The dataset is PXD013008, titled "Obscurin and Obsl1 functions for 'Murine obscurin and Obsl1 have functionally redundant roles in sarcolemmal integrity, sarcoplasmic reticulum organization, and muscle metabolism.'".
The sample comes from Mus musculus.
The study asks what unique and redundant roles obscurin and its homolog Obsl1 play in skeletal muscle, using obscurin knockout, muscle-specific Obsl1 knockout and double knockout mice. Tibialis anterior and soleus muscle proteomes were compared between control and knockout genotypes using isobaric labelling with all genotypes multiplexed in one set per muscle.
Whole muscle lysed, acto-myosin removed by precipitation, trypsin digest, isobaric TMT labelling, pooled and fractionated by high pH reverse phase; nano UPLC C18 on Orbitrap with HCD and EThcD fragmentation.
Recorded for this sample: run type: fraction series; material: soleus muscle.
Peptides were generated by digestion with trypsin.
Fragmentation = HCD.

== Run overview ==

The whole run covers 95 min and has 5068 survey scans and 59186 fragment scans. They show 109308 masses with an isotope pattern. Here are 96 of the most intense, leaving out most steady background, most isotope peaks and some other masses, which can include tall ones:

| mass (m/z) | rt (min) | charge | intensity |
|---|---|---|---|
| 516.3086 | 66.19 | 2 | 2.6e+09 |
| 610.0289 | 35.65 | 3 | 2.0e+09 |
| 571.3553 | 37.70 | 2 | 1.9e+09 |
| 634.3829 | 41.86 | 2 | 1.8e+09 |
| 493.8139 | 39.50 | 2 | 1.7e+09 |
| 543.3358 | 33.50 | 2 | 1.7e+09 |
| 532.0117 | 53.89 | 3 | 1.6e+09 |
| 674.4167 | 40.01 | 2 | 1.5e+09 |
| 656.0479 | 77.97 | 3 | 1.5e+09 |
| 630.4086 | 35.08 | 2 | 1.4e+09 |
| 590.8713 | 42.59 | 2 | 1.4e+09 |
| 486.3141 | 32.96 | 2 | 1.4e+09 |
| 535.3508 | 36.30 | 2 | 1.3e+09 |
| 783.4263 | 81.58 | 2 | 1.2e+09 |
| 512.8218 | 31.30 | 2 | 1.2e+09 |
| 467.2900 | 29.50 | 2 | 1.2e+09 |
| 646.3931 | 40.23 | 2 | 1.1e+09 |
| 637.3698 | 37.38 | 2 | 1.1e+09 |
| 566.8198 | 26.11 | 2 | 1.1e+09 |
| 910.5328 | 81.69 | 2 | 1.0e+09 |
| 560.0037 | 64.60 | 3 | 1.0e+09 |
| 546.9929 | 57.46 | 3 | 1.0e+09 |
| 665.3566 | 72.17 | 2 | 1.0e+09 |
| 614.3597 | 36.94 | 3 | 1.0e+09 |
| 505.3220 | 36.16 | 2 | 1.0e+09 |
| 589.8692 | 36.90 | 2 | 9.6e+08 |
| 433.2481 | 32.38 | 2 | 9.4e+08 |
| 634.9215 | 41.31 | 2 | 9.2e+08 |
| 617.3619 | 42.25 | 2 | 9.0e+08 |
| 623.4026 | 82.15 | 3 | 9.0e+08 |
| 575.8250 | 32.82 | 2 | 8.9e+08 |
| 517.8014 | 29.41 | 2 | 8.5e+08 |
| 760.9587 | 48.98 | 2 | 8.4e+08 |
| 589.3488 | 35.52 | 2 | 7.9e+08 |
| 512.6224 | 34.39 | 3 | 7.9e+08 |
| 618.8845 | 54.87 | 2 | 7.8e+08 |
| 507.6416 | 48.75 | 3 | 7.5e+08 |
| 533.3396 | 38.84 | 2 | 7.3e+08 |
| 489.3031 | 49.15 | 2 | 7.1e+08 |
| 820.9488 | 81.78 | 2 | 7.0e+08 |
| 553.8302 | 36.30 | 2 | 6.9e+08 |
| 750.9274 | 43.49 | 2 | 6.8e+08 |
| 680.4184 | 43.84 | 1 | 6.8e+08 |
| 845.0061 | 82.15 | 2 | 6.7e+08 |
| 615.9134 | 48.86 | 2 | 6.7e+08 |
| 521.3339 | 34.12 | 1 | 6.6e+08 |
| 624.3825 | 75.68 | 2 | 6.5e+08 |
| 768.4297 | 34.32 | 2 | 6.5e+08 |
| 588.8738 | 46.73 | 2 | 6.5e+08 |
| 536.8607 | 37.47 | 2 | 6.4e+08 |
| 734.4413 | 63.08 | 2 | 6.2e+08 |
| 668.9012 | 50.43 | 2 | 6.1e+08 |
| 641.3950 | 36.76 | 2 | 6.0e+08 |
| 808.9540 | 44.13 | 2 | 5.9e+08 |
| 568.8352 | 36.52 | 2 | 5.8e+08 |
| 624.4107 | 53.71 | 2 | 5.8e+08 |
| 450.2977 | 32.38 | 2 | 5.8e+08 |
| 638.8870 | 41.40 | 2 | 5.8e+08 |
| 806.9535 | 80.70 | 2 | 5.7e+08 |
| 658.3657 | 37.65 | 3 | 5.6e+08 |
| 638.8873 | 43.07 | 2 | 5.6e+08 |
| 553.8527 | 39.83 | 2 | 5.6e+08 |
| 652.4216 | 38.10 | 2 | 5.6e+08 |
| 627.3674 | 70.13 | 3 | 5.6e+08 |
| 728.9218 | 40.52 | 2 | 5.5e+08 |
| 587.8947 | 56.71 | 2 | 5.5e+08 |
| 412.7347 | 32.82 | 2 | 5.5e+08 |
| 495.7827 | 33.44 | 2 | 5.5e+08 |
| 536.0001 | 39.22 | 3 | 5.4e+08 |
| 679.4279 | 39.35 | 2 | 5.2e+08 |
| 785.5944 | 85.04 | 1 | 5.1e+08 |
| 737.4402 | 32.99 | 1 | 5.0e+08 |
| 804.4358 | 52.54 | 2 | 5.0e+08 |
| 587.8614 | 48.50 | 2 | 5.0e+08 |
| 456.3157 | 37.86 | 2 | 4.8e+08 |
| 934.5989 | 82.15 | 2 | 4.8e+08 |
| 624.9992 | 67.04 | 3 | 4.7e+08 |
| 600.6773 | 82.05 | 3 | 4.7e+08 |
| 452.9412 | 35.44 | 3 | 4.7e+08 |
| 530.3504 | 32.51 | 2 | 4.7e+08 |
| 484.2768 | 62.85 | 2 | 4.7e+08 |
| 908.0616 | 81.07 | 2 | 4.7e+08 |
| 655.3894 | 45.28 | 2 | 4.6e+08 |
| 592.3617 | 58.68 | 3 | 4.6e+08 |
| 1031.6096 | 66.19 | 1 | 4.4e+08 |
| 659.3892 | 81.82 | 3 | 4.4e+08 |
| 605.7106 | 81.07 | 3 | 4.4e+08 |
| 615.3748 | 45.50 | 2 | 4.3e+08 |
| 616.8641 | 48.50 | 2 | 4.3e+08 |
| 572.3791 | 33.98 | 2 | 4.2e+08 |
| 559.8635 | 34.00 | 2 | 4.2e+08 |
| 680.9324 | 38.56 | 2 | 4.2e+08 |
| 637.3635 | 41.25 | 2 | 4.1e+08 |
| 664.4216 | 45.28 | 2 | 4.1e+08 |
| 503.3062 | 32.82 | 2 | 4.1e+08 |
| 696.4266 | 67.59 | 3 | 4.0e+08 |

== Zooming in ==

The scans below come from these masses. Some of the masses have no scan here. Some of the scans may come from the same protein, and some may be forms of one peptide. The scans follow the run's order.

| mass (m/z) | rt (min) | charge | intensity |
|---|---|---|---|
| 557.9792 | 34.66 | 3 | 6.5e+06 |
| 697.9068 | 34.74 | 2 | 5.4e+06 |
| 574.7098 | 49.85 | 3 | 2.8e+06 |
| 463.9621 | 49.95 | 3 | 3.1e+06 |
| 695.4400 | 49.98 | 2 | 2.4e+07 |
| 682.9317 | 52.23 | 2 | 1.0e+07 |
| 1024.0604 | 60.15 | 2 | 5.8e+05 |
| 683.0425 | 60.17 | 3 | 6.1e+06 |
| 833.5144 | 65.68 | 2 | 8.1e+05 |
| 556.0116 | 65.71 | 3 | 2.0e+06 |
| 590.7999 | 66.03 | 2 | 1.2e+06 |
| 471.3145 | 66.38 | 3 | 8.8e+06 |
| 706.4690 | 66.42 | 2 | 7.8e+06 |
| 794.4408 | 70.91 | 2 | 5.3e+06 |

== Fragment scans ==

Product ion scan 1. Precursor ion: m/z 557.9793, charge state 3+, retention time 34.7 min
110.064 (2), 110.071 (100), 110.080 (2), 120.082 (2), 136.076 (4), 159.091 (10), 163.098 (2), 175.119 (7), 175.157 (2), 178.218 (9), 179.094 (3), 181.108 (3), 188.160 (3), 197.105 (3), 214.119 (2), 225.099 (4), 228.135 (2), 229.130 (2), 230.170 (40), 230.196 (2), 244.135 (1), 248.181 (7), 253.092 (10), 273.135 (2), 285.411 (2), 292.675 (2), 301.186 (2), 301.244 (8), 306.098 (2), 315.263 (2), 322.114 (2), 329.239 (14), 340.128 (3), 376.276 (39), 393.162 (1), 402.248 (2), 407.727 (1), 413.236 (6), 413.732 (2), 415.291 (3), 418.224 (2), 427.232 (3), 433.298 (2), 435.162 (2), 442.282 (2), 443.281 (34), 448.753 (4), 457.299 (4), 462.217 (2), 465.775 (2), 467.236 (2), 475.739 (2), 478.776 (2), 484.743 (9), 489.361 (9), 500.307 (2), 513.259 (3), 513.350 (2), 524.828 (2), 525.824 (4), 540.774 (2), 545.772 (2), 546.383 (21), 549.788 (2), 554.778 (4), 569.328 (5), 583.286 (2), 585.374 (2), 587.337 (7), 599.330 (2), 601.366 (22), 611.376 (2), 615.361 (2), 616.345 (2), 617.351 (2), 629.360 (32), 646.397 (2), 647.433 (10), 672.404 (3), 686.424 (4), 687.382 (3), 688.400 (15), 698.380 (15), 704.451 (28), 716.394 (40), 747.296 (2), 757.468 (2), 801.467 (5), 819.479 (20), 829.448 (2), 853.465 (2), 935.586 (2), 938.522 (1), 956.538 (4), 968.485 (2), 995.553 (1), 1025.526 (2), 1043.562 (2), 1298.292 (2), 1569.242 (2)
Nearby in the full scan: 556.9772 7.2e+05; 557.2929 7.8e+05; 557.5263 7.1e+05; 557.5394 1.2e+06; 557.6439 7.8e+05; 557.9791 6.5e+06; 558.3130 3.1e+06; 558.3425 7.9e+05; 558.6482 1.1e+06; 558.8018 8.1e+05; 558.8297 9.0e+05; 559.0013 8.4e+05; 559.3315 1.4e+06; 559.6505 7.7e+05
Peak identities: {"110.07": "imm(H)", "159.09": "imm(W)", "197.11": "internal SH-28", "225.10": "internal SH", "230.17": "cleaved tag", "253.09": "internal HN[Deamidated]", "301.24": "a1", "322.11": "internal SHN[Deamidated]-18", "329.24": "b1", "340.13": "internal SHN[Deamidated]", "376.28": "y1", "415.29": "a2", "418.22": "b5-18^2", "427.23": "b5^2", "443.28": "b2", "475.74": "b6-18^2", "478.78": "y7^2", "484.74": "b6^2", "489.36": "y2", "513.26": "b7^2", "546.38": "y3", "554.78": "b8-18^2", "583.29": "b9-18^2", "601.37": "a3", "629.36": "b3", "647.43": "y4", "688.40": "a4", "698.38": "b4-18", "704.45": "y5", "716.39": "b4", "801.47": "y6-18", "819.48": "y6", "853.47": "b5", "938.52": "y7-18", "956.54": "y7", "968.49": "b6", "1043.56": "y8"}
Top hit: [TMT6plex]-VNWSHN[Deamidated]GTGIK[TMT6plex]
Assignment confidence: 0.99
Next best: none in contention
Protein: Myomesin-1 (Myom1, Q62234)

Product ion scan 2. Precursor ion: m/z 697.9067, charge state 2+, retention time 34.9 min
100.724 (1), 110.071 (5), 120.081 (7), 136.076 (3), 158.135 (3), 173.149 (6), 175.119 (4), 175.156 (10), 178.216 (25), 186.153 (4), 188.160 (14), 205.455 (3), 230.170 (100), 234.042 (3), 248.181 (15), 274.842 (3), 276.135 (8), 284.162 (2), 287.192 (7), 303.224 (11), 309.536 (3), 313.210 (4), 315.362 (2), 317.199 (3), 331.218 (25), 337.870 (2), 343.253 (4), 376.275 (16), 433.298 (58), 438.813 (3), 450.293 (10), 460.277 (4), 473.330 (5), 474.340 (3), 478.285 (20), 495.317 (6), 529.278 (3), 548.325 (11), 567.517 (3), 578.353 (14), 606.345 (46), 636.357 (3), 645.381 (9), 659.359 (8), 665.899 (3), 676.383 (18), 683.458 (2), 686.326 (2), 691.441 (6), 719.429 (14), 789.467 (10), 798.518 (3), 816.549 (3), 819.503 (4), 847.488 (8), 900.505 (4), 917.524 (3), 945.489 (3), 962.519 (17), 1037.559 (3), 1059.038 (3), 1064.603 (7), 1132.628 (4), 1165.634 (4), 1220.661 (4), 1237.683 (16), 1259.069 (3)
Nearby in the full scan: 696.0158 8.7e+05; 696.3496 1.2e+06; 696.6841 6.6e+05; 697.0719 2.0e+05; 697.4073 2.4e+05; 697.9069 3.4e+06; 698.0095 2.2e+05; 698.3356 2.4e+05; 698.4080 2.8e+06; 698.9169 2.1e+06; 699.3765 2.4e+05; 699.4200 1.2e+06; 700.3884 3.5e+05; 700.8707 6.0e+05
Peak identities: {"120.08": "imm(F)", "230.17": "cleaved tag", "276.14": "internal FQ", "303.22": "a1", "331.22": "b1", "376.28": "y1", "433.30": "y2", "450.29": "a2", "460.28": "b2-18", "478.29": "b2", "548.33": "y3", "578.35": "a3", "606.35": "b3", "659.36": "y4-17", "676.38": "y4", "719.43": "b4", "789.47": "y5", "847.49": "b5", "900.51": "y6-17", "917.52": "y6", "945.49": "b6-17", "962.52": "b6", "1064.60": "y7"}
Top hit: [TMT6plex]-TFQIQDGK[TMT6plex]
Assignment confidence: 0.99
Next best: none in contention
Protein: Myomesin-1 (Myom1, Q62234)

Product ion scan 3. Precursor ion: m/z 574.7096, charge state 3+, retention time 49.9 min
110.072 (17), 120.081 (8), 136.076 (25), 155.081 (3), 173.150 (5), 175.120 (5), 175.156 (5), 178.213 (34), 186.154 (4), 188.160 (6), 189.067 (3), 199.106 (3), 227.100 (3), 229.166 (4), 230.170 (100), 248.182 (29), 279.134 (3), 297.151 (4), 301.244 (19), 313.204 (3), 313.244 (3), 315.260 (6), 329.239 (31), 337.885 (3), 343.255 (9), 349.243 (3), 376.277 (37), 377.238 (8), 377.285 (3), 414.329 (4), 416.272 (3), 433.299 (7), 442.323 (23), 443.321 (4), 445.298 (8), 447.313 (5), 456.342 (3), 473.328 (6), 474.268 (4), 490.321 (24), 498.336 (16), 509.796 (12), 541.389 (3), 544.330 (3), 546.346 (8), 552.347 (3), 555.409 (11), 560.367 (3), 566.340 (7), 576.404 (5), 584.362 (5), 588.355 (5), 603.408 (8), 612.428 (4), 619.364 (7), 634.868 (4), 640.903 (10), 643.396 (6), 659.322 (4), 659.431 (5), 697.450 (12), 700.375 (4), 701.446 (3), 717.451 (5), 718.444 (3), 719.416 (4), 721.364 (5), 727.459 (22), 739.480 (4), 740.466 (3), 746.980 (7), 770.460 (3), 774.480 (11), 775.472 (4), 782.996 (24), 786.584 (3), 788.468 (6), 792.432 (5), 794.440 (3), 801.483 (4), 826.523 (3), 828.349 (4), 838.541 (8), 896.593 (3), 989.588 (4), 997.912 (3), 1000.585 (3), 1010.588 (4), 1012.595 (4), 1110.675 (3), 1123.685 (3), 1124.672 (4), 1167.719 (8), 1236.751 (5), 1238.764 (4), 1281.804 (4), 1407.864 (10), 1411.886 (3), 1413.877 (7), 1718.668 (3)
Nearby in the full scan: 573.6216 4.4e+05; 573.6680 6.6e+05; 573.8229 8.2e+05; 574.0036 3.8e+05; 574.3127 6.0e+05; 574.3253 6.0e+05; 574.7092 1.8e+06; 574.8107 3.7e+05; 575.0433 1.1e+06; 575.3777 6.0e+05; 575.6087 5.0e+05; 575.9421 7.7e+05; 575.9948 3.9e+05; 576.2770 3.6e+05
Peak identities: {"136.08": "imm(Y)", "230.17": "cleaved tag", "301.24": "a1", "329.24": "b1", "376.28": "y1", "414.33": "a2", "442.32": "b2", "498.34": "y4^2", "555.41": "b3", "584.36": "y6^2", "612.43": "b4", "640.90": "y7^2", "697.45": "y8^2", "727.46": "b5", "826.52": "b6", "896.59": "y3", "989.59": "b7", "1167.72": "y6"}
Top hit: [TMT6plex]-VLIGDVYK[TMT6plex]K[TMT6plex]
Assignment confidence: 0.99
Next best: none in contention
Protein: Myomesin-1 (Myom1, Q62234)

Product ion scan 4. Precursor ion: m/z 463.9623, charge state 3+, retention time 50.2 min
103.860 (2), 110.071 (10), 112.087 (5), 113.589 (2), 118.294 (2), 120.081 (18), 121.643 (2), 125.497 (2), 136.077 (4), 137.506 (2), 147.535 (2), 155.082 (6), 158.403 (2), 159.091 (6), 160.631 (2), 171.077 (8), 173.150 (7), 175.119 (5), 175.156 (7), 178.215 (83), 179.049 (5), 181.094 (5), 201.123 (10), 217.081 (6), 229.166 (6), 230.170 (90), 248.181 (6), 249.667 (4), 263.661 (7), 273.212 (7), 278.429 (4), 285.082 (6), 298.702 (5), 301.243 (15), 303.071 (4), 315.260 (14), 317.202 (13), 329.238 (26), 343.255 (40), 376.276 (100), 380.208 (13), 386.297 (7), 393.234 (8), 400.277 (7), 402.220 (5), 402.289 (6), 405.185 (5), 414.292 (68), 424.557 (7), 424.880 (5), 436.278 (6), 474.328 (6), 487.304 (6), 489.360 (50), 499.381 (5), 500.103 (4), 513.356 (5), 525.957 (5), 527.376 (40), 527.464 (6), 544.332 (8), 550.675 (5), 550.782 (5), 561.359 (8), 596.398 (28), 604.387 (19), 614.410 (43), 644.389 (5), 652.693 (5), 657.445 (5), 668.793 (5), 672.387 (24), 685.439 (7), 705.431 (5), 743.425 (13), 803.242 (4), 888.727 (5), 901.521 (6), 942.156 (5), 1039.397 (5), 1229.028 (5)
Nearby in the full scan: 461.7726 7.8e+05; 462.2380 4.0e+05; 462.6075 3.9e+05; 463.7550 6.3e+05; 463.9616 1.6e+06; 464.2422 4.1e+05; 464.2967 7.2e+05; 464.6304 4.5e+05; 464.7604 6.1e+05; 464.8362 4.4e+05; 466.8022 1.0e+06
Peak identities: {"201.12": "internal LS", "217.08": "internal TD", "230.17": "cleaved tag", "315.26": "a1", "343.26": "b1", "376.28": "y1", "386.30": "a2", "414.29": "b2", "489.36": "y2", "499.38": "a3", "527.38": "b3", "596.40": "b4-18", "604.39": "y3", "614.41": "b4", "685.44": "b5", "705.43": "y4", "901.52": "b7"}
Top hit: [TMT6plex]-IALSATDLK[TMT6plex]
Assignment confidence: 0.99
Next best: none in contention
Protein: Myomesin-1 (Myom1, Q62234)

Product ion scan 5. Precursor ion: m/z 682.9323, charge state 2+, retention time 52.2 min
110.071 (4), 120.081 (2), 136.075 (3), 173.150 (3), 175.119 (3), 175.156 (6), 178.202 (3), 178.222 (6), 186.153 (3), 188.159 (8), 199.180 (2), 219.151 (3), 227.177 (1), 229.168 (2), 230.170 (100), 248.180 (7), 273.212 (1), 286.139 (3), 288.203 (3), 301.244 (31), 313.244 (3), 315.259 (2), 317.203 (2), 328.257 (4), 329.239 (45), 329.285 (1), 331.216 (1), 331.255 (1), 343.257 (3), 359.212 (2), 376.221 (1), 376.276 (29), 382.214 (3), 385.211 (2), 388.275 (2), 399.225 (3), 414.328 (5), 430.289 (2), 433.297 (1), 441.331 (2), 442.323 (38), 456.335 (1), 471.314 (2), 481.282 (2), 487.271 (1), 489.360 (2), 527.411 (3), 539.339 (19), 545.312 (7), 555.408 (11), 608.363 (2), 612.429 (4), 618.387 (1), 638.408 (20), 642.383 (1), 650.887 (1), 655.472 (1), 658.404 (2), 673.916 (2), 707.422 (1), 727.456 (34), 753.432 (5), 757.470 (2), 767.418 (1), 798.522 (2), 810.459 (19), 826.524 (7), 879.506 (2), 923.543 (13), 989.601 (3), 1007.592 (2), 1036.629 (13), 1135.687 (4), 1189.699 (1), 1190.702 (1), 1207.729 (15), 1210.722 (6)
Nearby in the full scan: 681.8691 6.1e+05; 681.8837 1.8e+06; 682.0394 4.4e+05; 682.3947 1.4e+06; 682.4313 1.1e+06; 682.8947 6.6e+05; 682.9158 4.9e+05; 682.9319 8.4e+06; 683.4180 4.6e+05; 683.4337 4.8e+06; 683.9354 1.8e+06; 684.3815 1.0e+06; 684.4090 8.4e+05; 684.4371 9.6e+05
Against scan 3, this peptide measures about 357.26 Da lighter. Shared peaks include scan 3's b1, b2, b3, b4, b5, b6 and y1. Shifted by that mass: that scan's y3 to 539.34 (y2 here), y6 to 810.46 (y5 here).
Peak identities: {"136.08": "imm(Y)", "199.18": "internal LI-28", "227.18": "internal LI", "230.17": "cleaved tag", "286.14": "internal IGD", "301.24": "a1", "329.24": "b1", "376.28": "y1", "385.21": "internal IGDV", "399.23": "internal LIGD", "414.33": "a2", "442.32": "b2", "527.41": "a3", "539.34": "y2", "555.41": "b3", "612.43": "b4", "638.41": "y3", "727.46": "b5", "753.43": "y4", "810.46": "y5", "826.52": "b6", "923.54": "y6", "1036.63": "y7"}
Top hit: [TMT6plex]-VLIGDVYK[TMT6plex]
Assignment confidence: 0.99
Next best: none in contention
Protein: Myomesin-1 (Myom1, Q62234)

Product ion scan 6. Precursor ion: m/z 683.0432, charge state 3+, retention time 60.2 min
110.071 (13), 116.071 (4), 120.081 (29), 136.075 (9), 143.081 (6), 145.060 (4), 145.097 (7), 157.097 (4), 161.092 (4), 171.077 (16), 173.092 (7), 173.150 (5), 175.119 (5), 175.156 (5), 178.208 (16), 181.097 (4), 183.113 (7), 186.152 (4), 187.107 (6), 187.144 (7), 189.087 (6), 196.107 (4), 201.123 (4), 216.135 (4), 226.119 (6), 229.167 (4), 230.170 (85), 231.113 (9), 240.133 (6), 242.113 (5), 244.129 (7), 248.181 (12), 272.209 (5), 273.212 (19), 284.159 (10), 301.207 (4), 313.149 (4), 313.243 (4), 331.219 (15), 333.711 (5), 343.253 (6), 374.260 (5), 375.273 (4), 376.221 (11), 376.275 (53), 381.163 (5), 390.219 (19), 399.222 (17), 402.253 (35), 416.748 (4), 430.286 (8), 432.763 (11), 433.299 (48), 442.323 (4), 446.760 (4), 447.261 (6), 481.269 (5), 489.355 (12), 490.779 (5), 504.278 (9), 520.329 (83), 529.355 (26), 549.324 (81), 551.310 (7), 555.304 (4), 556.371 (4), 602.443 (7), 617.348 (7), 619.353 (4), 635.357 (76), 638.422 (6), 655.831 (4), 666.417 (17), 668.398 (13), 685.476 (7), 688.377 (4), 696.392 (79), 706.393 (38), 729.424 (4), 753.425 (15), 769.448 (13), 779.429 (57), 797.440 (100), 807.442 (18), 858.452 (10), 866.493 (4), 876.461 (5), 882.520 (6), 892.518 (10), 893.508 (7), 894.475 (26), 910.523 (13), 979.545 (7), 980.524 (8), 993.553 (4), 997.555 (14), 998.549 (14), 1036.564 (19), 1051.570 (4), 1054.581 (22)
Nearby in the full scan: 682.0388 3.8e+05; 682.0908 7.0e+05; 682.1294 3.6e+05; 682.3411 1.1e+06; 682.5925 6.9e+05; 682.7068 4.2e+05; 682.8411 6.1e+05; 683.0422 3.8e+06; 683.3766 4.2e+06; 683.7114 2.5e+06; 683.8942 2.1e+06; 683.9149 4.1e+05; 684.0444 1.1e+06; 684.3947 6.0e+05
Peak identities: {"120.08": "imm(F)", "145.06": "internal SG", "145.10": "internal TA-28", "157.10": "internal GV", "161.09": "internal ST-28", "171.08": "internal ST-18", "173.09": "internal TA", "183.11": "internal IS-18", "187.11": "internal VS", "189.09": "internal ST", "201.12": "internal IS", "226.12": "internal SGV-18", "230.17": "cleaved tag", "244.13": "internal SGV", "331.22": "b1", "374.26": "a2", "376.28": "y1", "402.25": "b2", "433.30": "y2", "520.33": "y3", "549.32": "b3", "617.35": "y4-18", "635.36": "y4", "668.40": "a4", "688.38": "y5-18", "696.39": "b4", "706.39": "y5", "769.45": "a5", "779.43": "b5-18", "797.44": "b5", "807.44": "y6", "876.46": "y7-18", "892.52": "b6-18", "894.48": "y7", "910.52": "b6", "979.55": "b7-18", "997.56": "b7", "1036.56": "b8-18", "1054.58": "b8"}
Top hit: [TMT6plex]-TAFFTISGVSTADSGK[TMT6plex]
Assignment confidence: 0.99
Next best: none in contention
Protein: Myomesin-1 (Myom1, Q62234)

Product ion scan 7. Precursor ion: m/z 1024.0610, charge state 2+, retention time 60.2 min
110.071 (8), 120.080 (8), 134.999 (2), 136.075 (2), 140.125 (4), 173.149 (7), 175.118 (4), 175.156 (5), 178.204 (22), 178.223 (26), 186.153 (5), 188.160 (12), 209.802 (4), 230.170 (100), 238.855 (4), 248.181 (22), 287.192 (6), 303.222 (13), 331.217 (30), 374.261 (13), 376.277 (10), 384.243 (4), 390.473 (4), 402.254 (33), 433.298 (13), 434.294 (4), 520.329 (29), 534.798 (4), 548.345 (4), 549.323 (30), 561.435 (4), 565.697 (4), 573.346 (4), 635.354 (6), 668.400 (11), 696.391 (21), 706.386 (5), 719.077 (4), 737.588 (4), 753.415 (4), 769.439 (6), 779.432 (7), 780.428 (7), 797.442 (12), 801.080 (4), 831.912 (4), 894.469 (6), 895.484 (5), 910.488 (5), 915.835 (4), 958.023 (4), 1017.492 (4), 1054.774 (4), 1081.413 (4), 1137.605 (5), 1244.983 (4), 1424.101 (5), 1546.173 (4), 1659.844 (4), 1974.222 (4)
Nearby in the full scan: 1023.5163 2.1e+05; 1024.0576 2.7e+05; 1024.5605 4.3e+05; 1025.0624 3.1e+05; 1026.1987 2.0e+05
The same neutral mass as scan 6, at another charge and at about the same time. The peaks in common include that scan's b4, b5, y1, y2, y3, y4, y5 and y7.
Peak identities: {"120.08": "imm(F)", "230.17": "cleaved tag", "303.22": "a1", "331.22": "b1", "374.26": "a2", "376.28": "y1", "384.24": "b2-18", "402.25": "b2", "433.30": "y2", "520.33": "y3", "549.32": "b3", "635.35": "y4", "668.40": "a4", "696.39": "b4", "706.39": "y5", "769.44": "a5", "779.43": "b5-18", "797.44": "b5", "894.47": "y7", "1137.61": "y10"}
Top hit: [TMT6plex]-TAFFTISGVSTADSGK[TMT6plex]
Assignment confidence: 0.99
Next best: none in contention
Protein: Myomesin-1 (Myom1, Q62234)

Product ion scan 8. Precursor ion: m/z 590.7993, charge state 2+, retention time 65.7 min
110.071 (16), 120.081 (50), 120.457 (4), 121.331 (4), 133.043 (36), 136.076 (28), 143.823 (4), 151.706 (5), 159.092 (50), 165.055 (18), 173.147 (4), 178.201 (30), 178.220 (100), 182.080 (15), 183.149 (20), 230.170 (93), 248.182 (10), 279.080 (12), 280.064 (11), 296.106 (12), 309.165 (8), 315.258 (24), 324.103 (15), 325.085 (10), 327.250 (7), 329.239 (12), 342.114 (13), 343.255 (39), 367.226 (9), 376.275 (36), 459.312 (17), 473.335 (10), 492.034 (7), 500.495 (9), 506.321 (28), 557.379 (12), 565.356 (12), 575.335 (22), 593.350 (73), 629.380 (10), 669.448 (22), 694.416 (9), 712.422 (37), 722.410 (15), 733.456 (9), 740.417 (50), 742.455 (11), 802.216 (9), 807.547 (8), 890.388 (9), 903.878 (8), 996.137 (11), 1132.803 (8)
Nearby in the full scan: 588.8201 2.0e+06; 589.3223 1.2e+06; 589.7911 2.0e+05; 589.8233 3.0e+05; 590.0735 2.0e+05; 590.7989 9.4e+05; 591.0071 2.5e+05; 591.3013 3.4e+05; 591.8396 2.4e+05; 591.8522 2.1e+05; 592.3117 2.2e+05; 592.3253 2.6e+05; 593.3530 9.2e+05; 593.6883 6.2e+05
Peak identities: {"120.08": "imm(F)", "133.04": "imm(C(cam))", "136.08": "imm(Y)", "182.08": "y1", "230.17": "cleaved tag", "315.26": "a1", "324.10": "y2-18", "342.11": "y2", "343.26": "b1", "506.32": "b2", "565.36": "a3", "575.34": "b3-18", "593.35": "b3", "712.42": "a4", "722.41": "b4-18", "740.42": "b4"}
Top hit: [TMT6plex]-LYSFVC[Carbamidomethyl]Y
Assignment confidence: 0.99
Next best: none in contention
Protein: Myomesin-1 (Myom1, Q62234)

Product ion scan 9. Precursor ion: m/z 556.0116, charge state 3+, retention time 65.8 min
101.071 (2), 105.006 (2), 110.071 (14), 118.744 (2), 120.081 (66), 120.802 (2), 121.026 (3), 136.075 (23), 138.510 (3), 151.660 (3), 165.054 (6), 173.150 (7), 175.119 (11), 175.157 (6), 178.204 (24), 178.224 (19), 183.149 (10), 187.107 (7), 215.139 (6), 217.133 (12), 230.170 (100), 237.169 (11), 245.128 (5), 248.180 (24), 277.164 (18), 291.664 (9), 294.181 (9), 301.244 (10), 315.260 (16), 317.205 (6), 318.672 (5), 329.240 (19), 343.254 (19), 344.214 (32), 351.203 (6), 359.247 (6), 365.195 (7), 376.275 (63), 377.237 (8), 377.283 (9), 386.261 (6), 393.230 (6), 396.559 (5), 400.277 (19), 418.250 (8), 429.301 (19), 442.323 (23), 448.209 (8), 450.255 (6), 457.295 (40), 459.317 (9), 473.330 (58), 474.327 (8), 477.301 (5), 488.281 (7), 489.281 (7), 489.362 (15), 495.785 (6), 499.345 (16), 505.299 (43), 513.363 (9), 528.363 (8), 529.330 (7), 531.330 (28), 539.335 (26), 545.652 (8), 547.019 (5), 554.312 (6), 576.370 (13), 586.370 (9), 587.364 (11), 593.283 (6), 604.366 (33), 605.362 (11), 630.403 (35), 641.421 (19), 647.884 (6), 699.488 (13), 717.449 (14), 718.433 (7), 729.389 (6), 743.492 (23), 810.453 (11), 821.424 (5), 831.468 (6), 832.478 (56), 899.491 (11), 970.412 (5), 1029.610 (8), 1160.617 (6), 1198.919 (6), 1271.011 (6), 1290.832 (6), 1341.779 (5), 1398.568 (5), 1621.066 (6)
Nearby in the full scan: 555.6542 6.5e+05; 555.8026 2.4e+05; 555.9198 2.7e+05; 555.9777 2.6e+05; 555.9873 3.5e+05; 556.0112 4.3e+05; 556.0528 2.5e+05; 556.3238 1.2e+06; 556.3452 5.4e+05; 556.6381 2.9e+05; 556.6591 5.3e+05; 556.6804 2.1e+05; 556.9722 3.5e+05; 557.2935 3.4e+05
Against scan 5, this peptide measures about 301.16 Da heavier. Recurring here: scan 5's y1, y2 and y5. Shifted by that mass: scan 5's b1 to 630.40 (b4 here), b2 to 743.49 (b5 here).
Peak identities: {"136.08": "imm(Y)", "230.17": "cleaved tag", "317.21": "b1", "359.25": "y1-17", "376.28": "y1", "418.25": "b2", "531.33": "b3", "539.34": "y2", "630.40": "b4", "743.49": "b5", "810.45": "y5"}
Top hit: [TMT6plex]-STLVLIGDVYK[TMT6plex]
Assignment confidence: 0.99
Next best: none in contention
Protein: Myomesin-1 (Myom1, Q62234)

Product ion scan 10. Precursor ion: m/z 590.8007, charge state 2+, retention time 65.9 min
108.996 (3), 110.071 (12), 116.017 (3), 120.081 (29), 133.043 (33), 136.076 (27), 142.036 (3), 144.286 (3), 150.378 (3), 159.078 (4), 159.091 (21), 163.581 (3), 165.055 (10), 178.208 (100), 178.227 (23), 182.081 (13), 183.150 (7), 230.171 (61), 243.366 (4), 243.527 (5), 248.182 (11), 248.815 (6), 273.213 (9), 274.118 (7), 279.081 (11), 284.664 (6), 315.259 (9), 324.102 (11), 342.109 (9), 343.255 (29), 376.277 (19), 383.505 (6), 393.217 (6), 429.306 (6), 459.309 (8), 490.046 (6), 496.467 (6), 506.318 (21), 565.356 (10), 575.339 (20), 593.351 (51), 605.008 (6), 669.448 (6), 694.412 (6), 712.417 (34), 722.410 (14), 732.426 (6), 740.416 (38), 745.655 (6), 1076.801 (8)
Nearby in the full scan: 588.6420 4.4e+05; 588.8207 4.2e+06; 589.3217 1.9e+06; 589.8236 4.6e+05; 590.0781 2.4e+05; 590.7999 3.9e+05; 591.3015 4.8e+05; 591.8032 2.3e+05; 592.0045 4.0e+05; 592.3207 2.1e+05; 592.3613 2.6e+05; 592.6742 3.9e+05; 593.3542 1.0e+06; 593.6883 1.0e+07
Same precursor as scan 8 and at about the same time. Shared peaks include scan 8's b1, b2, b3, b4, y1 and y2.
Peak identities: {"120.08": "imm(F)", "133.04": "imm(C(cam))", "136.08": "imm(Y)", "182.08": "y1", "230.17": "cleaved tag", "315.26": "a1", "324.10": "y2-18", "342.11": "y2", "343.26": "b1", "506.32": "b2", "565.36": "a3", "575.34": "b3-18", "593.35": "b3", "722.41": "b4-18", "740.42": "b4"}
Top hit: [TMT6plex]-LYSFVC[Carbamidomethyl]Y
Assignment confidence: 0.99
Next best: none in contention
Protein: Myomesin-1 (Myom1, Q62234)

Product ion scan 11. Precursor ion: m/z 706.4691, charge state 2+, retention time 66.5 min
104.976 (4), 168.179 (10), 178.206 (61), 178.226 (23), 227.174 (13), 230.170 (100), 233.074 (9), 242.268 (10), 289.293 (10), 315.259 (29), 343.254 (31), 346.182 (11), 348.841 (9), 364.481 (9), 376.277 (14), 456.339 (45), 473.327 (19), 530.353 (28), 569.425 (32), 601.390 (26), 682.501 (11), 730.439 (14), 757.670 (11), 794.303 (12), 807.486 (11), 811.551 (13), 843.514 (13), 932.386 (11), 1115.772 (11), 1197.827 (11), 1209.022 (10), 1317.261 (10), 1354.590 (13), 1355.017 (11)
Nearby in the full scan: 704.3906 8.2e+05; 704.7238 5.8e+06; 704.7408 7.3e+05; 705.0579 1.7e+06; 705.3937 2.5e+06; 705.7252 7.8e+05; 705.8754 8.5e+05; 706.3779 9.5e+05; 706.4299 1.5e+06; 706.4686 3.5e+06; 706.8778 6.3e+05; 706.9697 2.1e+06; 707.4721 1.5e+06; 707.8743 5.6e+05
Peak identities: {"227.17": "internal LL", "230.17": "cleaved tag", "315.26": "a1", "343.25": "b1", "376.28": "y1", "456.34": "b2", "473.33": "y2", "530.35": "y3", "569.43": "b3", "601.39": "y4", "682.50": "b4", "730.44": "y5", "811.55": "b5", "843.51": "y6"}
Top hit: [TMT6plex]-ILLLEAGPK[TMT6plex]
Assignment confidence: 0.99
Next best: none in contention
Protein: Ubiquinone biosynthesis monooxygenase COQ6, mitochondrial (Coq6, Q8R1S0)

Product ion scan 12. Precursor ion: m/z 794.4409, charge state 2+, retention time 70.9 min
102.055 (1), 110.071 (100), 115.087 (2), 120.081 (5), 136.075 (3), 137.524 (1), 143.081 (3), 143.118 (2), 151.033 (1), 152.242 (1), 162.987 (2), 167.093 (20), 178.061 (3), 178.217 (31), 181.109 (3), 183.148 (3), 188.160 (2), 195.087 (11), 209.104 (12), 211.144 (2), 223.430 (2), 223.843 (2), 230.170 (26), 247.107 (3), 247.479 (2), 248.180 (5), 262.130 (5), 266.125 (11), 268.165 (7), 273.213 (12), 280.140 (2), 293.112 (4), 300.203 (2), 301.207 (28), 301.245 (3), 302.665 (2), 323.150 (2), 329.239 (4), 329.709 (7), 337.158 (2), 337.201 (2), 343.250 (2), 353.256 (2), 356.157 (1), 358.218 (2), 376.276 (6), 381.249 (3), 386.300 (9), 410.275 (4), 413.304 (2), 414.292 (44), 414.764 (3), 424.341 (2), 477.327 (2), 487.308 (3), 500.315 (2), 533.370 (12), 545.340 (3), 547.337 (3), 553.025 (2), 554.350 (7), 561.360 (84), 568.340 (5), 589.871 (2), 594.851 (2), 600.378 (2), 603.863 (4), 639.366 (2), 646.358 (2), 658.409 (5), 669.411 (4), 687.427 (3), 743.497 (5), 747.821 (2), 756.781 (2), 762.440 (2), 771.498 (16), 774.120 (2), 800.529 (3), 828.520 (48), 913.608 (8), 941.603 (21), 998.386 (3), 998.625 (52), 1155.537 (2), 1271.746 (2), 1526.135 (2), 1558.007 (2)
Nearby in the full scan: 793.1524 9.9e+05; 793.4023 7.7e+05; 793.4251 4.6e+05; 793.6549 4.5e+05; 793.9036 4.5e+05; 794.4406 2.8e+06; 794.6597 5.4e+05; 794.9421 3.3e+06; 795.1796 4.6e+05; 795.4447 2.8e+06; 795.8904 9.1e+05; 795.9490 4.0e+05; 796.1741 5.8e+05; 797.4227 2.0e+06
Peak identities: {"102.06": "imm(E)", "110.07": "imm(H)", "115.09": "internal AA-28", "120.08": "imm(F)", "136.08": "imm(Y)", "143.08": "internal AA", "167.09": "internal GH-28", "181.11": "internal HA-28", "183.15": "internal PL-28", "195.09": "internal GH", "209.10": "internal HA", "211.14": "internal PL", "230.17": "cleaved tag", "266.13": "internal GHA", "268.17": "internal PLG", "273.21": "a1", "280.14": "internal HAA", "293.11": "y2-18", "301.21": "b1", "381.25": "internal PLGL", "386.30": "a2", "414.29": "b2", "533.37": "a3", "561.36": "b3", "568.34": "b9^2", "603.86": "b10^2", "658.41": "b4", "771.50": "b5", "800.53": "a6", "828.52": "b6", "913.61": "a7", "941.60": "b7", "998.63": "b8"}
Top hit: [TMT6plex]-ALFPLGLGHAAEY
Assignment confidence: 0.99
Next best: none in contention
Protein: Ubiquinone biosynthesis monooxygenase COQ6, mitochondrial (Coq6, Q8R1S0)

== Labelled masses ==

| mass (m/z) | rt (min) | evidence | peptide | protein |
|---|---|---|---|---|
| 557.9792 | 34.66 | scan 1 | [TMT6plex]-VNWSHN[Deamidated]GTGIK[TMT6plex] | Myom1 |
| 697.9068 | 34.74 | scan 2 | [TMT6plex]-TFQIQDGK[TMT6plex] | Myom1 |
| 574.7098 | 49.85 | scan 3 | [TMT6plex]-VLIGDVYK[TMT6plex]K[TMT6plex] | Myom1 |
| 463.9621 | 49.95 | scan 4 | [TMT6plex]-IALSATDLK[TMT6plex] | Myom1 |
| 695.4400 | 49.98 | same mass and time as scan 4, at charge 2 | [TMT6plex]-IALSATDLK[TMT6plex] | Myom1 |
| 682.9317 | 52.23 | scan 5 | [TMT6plex]-VLIGDVYK[TMT6plex] | Myom1 |
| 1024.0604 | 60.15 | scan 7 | [TMT6plex]-TAFFTISGVSTADSGK[TMT6plex] | Myom1 |
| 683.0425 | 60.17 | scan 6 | [TMT6plex]-TAFFTISGVSTADSGK[TMT6plex] | Myom1 |
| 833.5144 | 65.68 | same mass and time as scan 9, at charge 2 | [TMT6plex]-STLVLIGDVYK[TMT6plex] | Myom1 |
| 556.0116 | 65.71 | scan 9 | [TMT6plex]-STLVLIGDVYK[TMT6plex] | Myom1 |
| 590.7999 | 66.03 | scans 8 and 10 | [TMT6plex]-LYSFVC[Carbamidomethyl]Y | Myom1 |
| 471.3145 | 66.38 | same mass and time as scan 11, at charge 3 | [TMT6plex]-ILLLEAGPK[TMT6plex] | Coq6 |
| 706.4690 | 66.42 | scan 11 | [TMT6plex]-ILLLEAGPK[TMT6plex] | Coq6 |
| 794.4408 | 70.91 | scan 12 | [TMT6plex]-ALFPLGLGHAAEY | Coq6 |

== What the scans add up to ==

- Scans 1, 2, 3, 4, 5, 6, 7, 8, 9 and 10: 8 peptides of Myomesin-1 (Myom1, Q62234). These scans cover residues 1299-1306, 1311-1322, 1441-1449, 1459-1465, 1472-1482 and 1610-1625 of its 1667 residues.
- Scans 11 and 12: 2 peptides of Ubiquinone biosynthesis monooxygenase COQ6, mitochondrial (Coq6, Q8R1S0). These scans cover residues 73-81 and 352-364 of its 476 residues.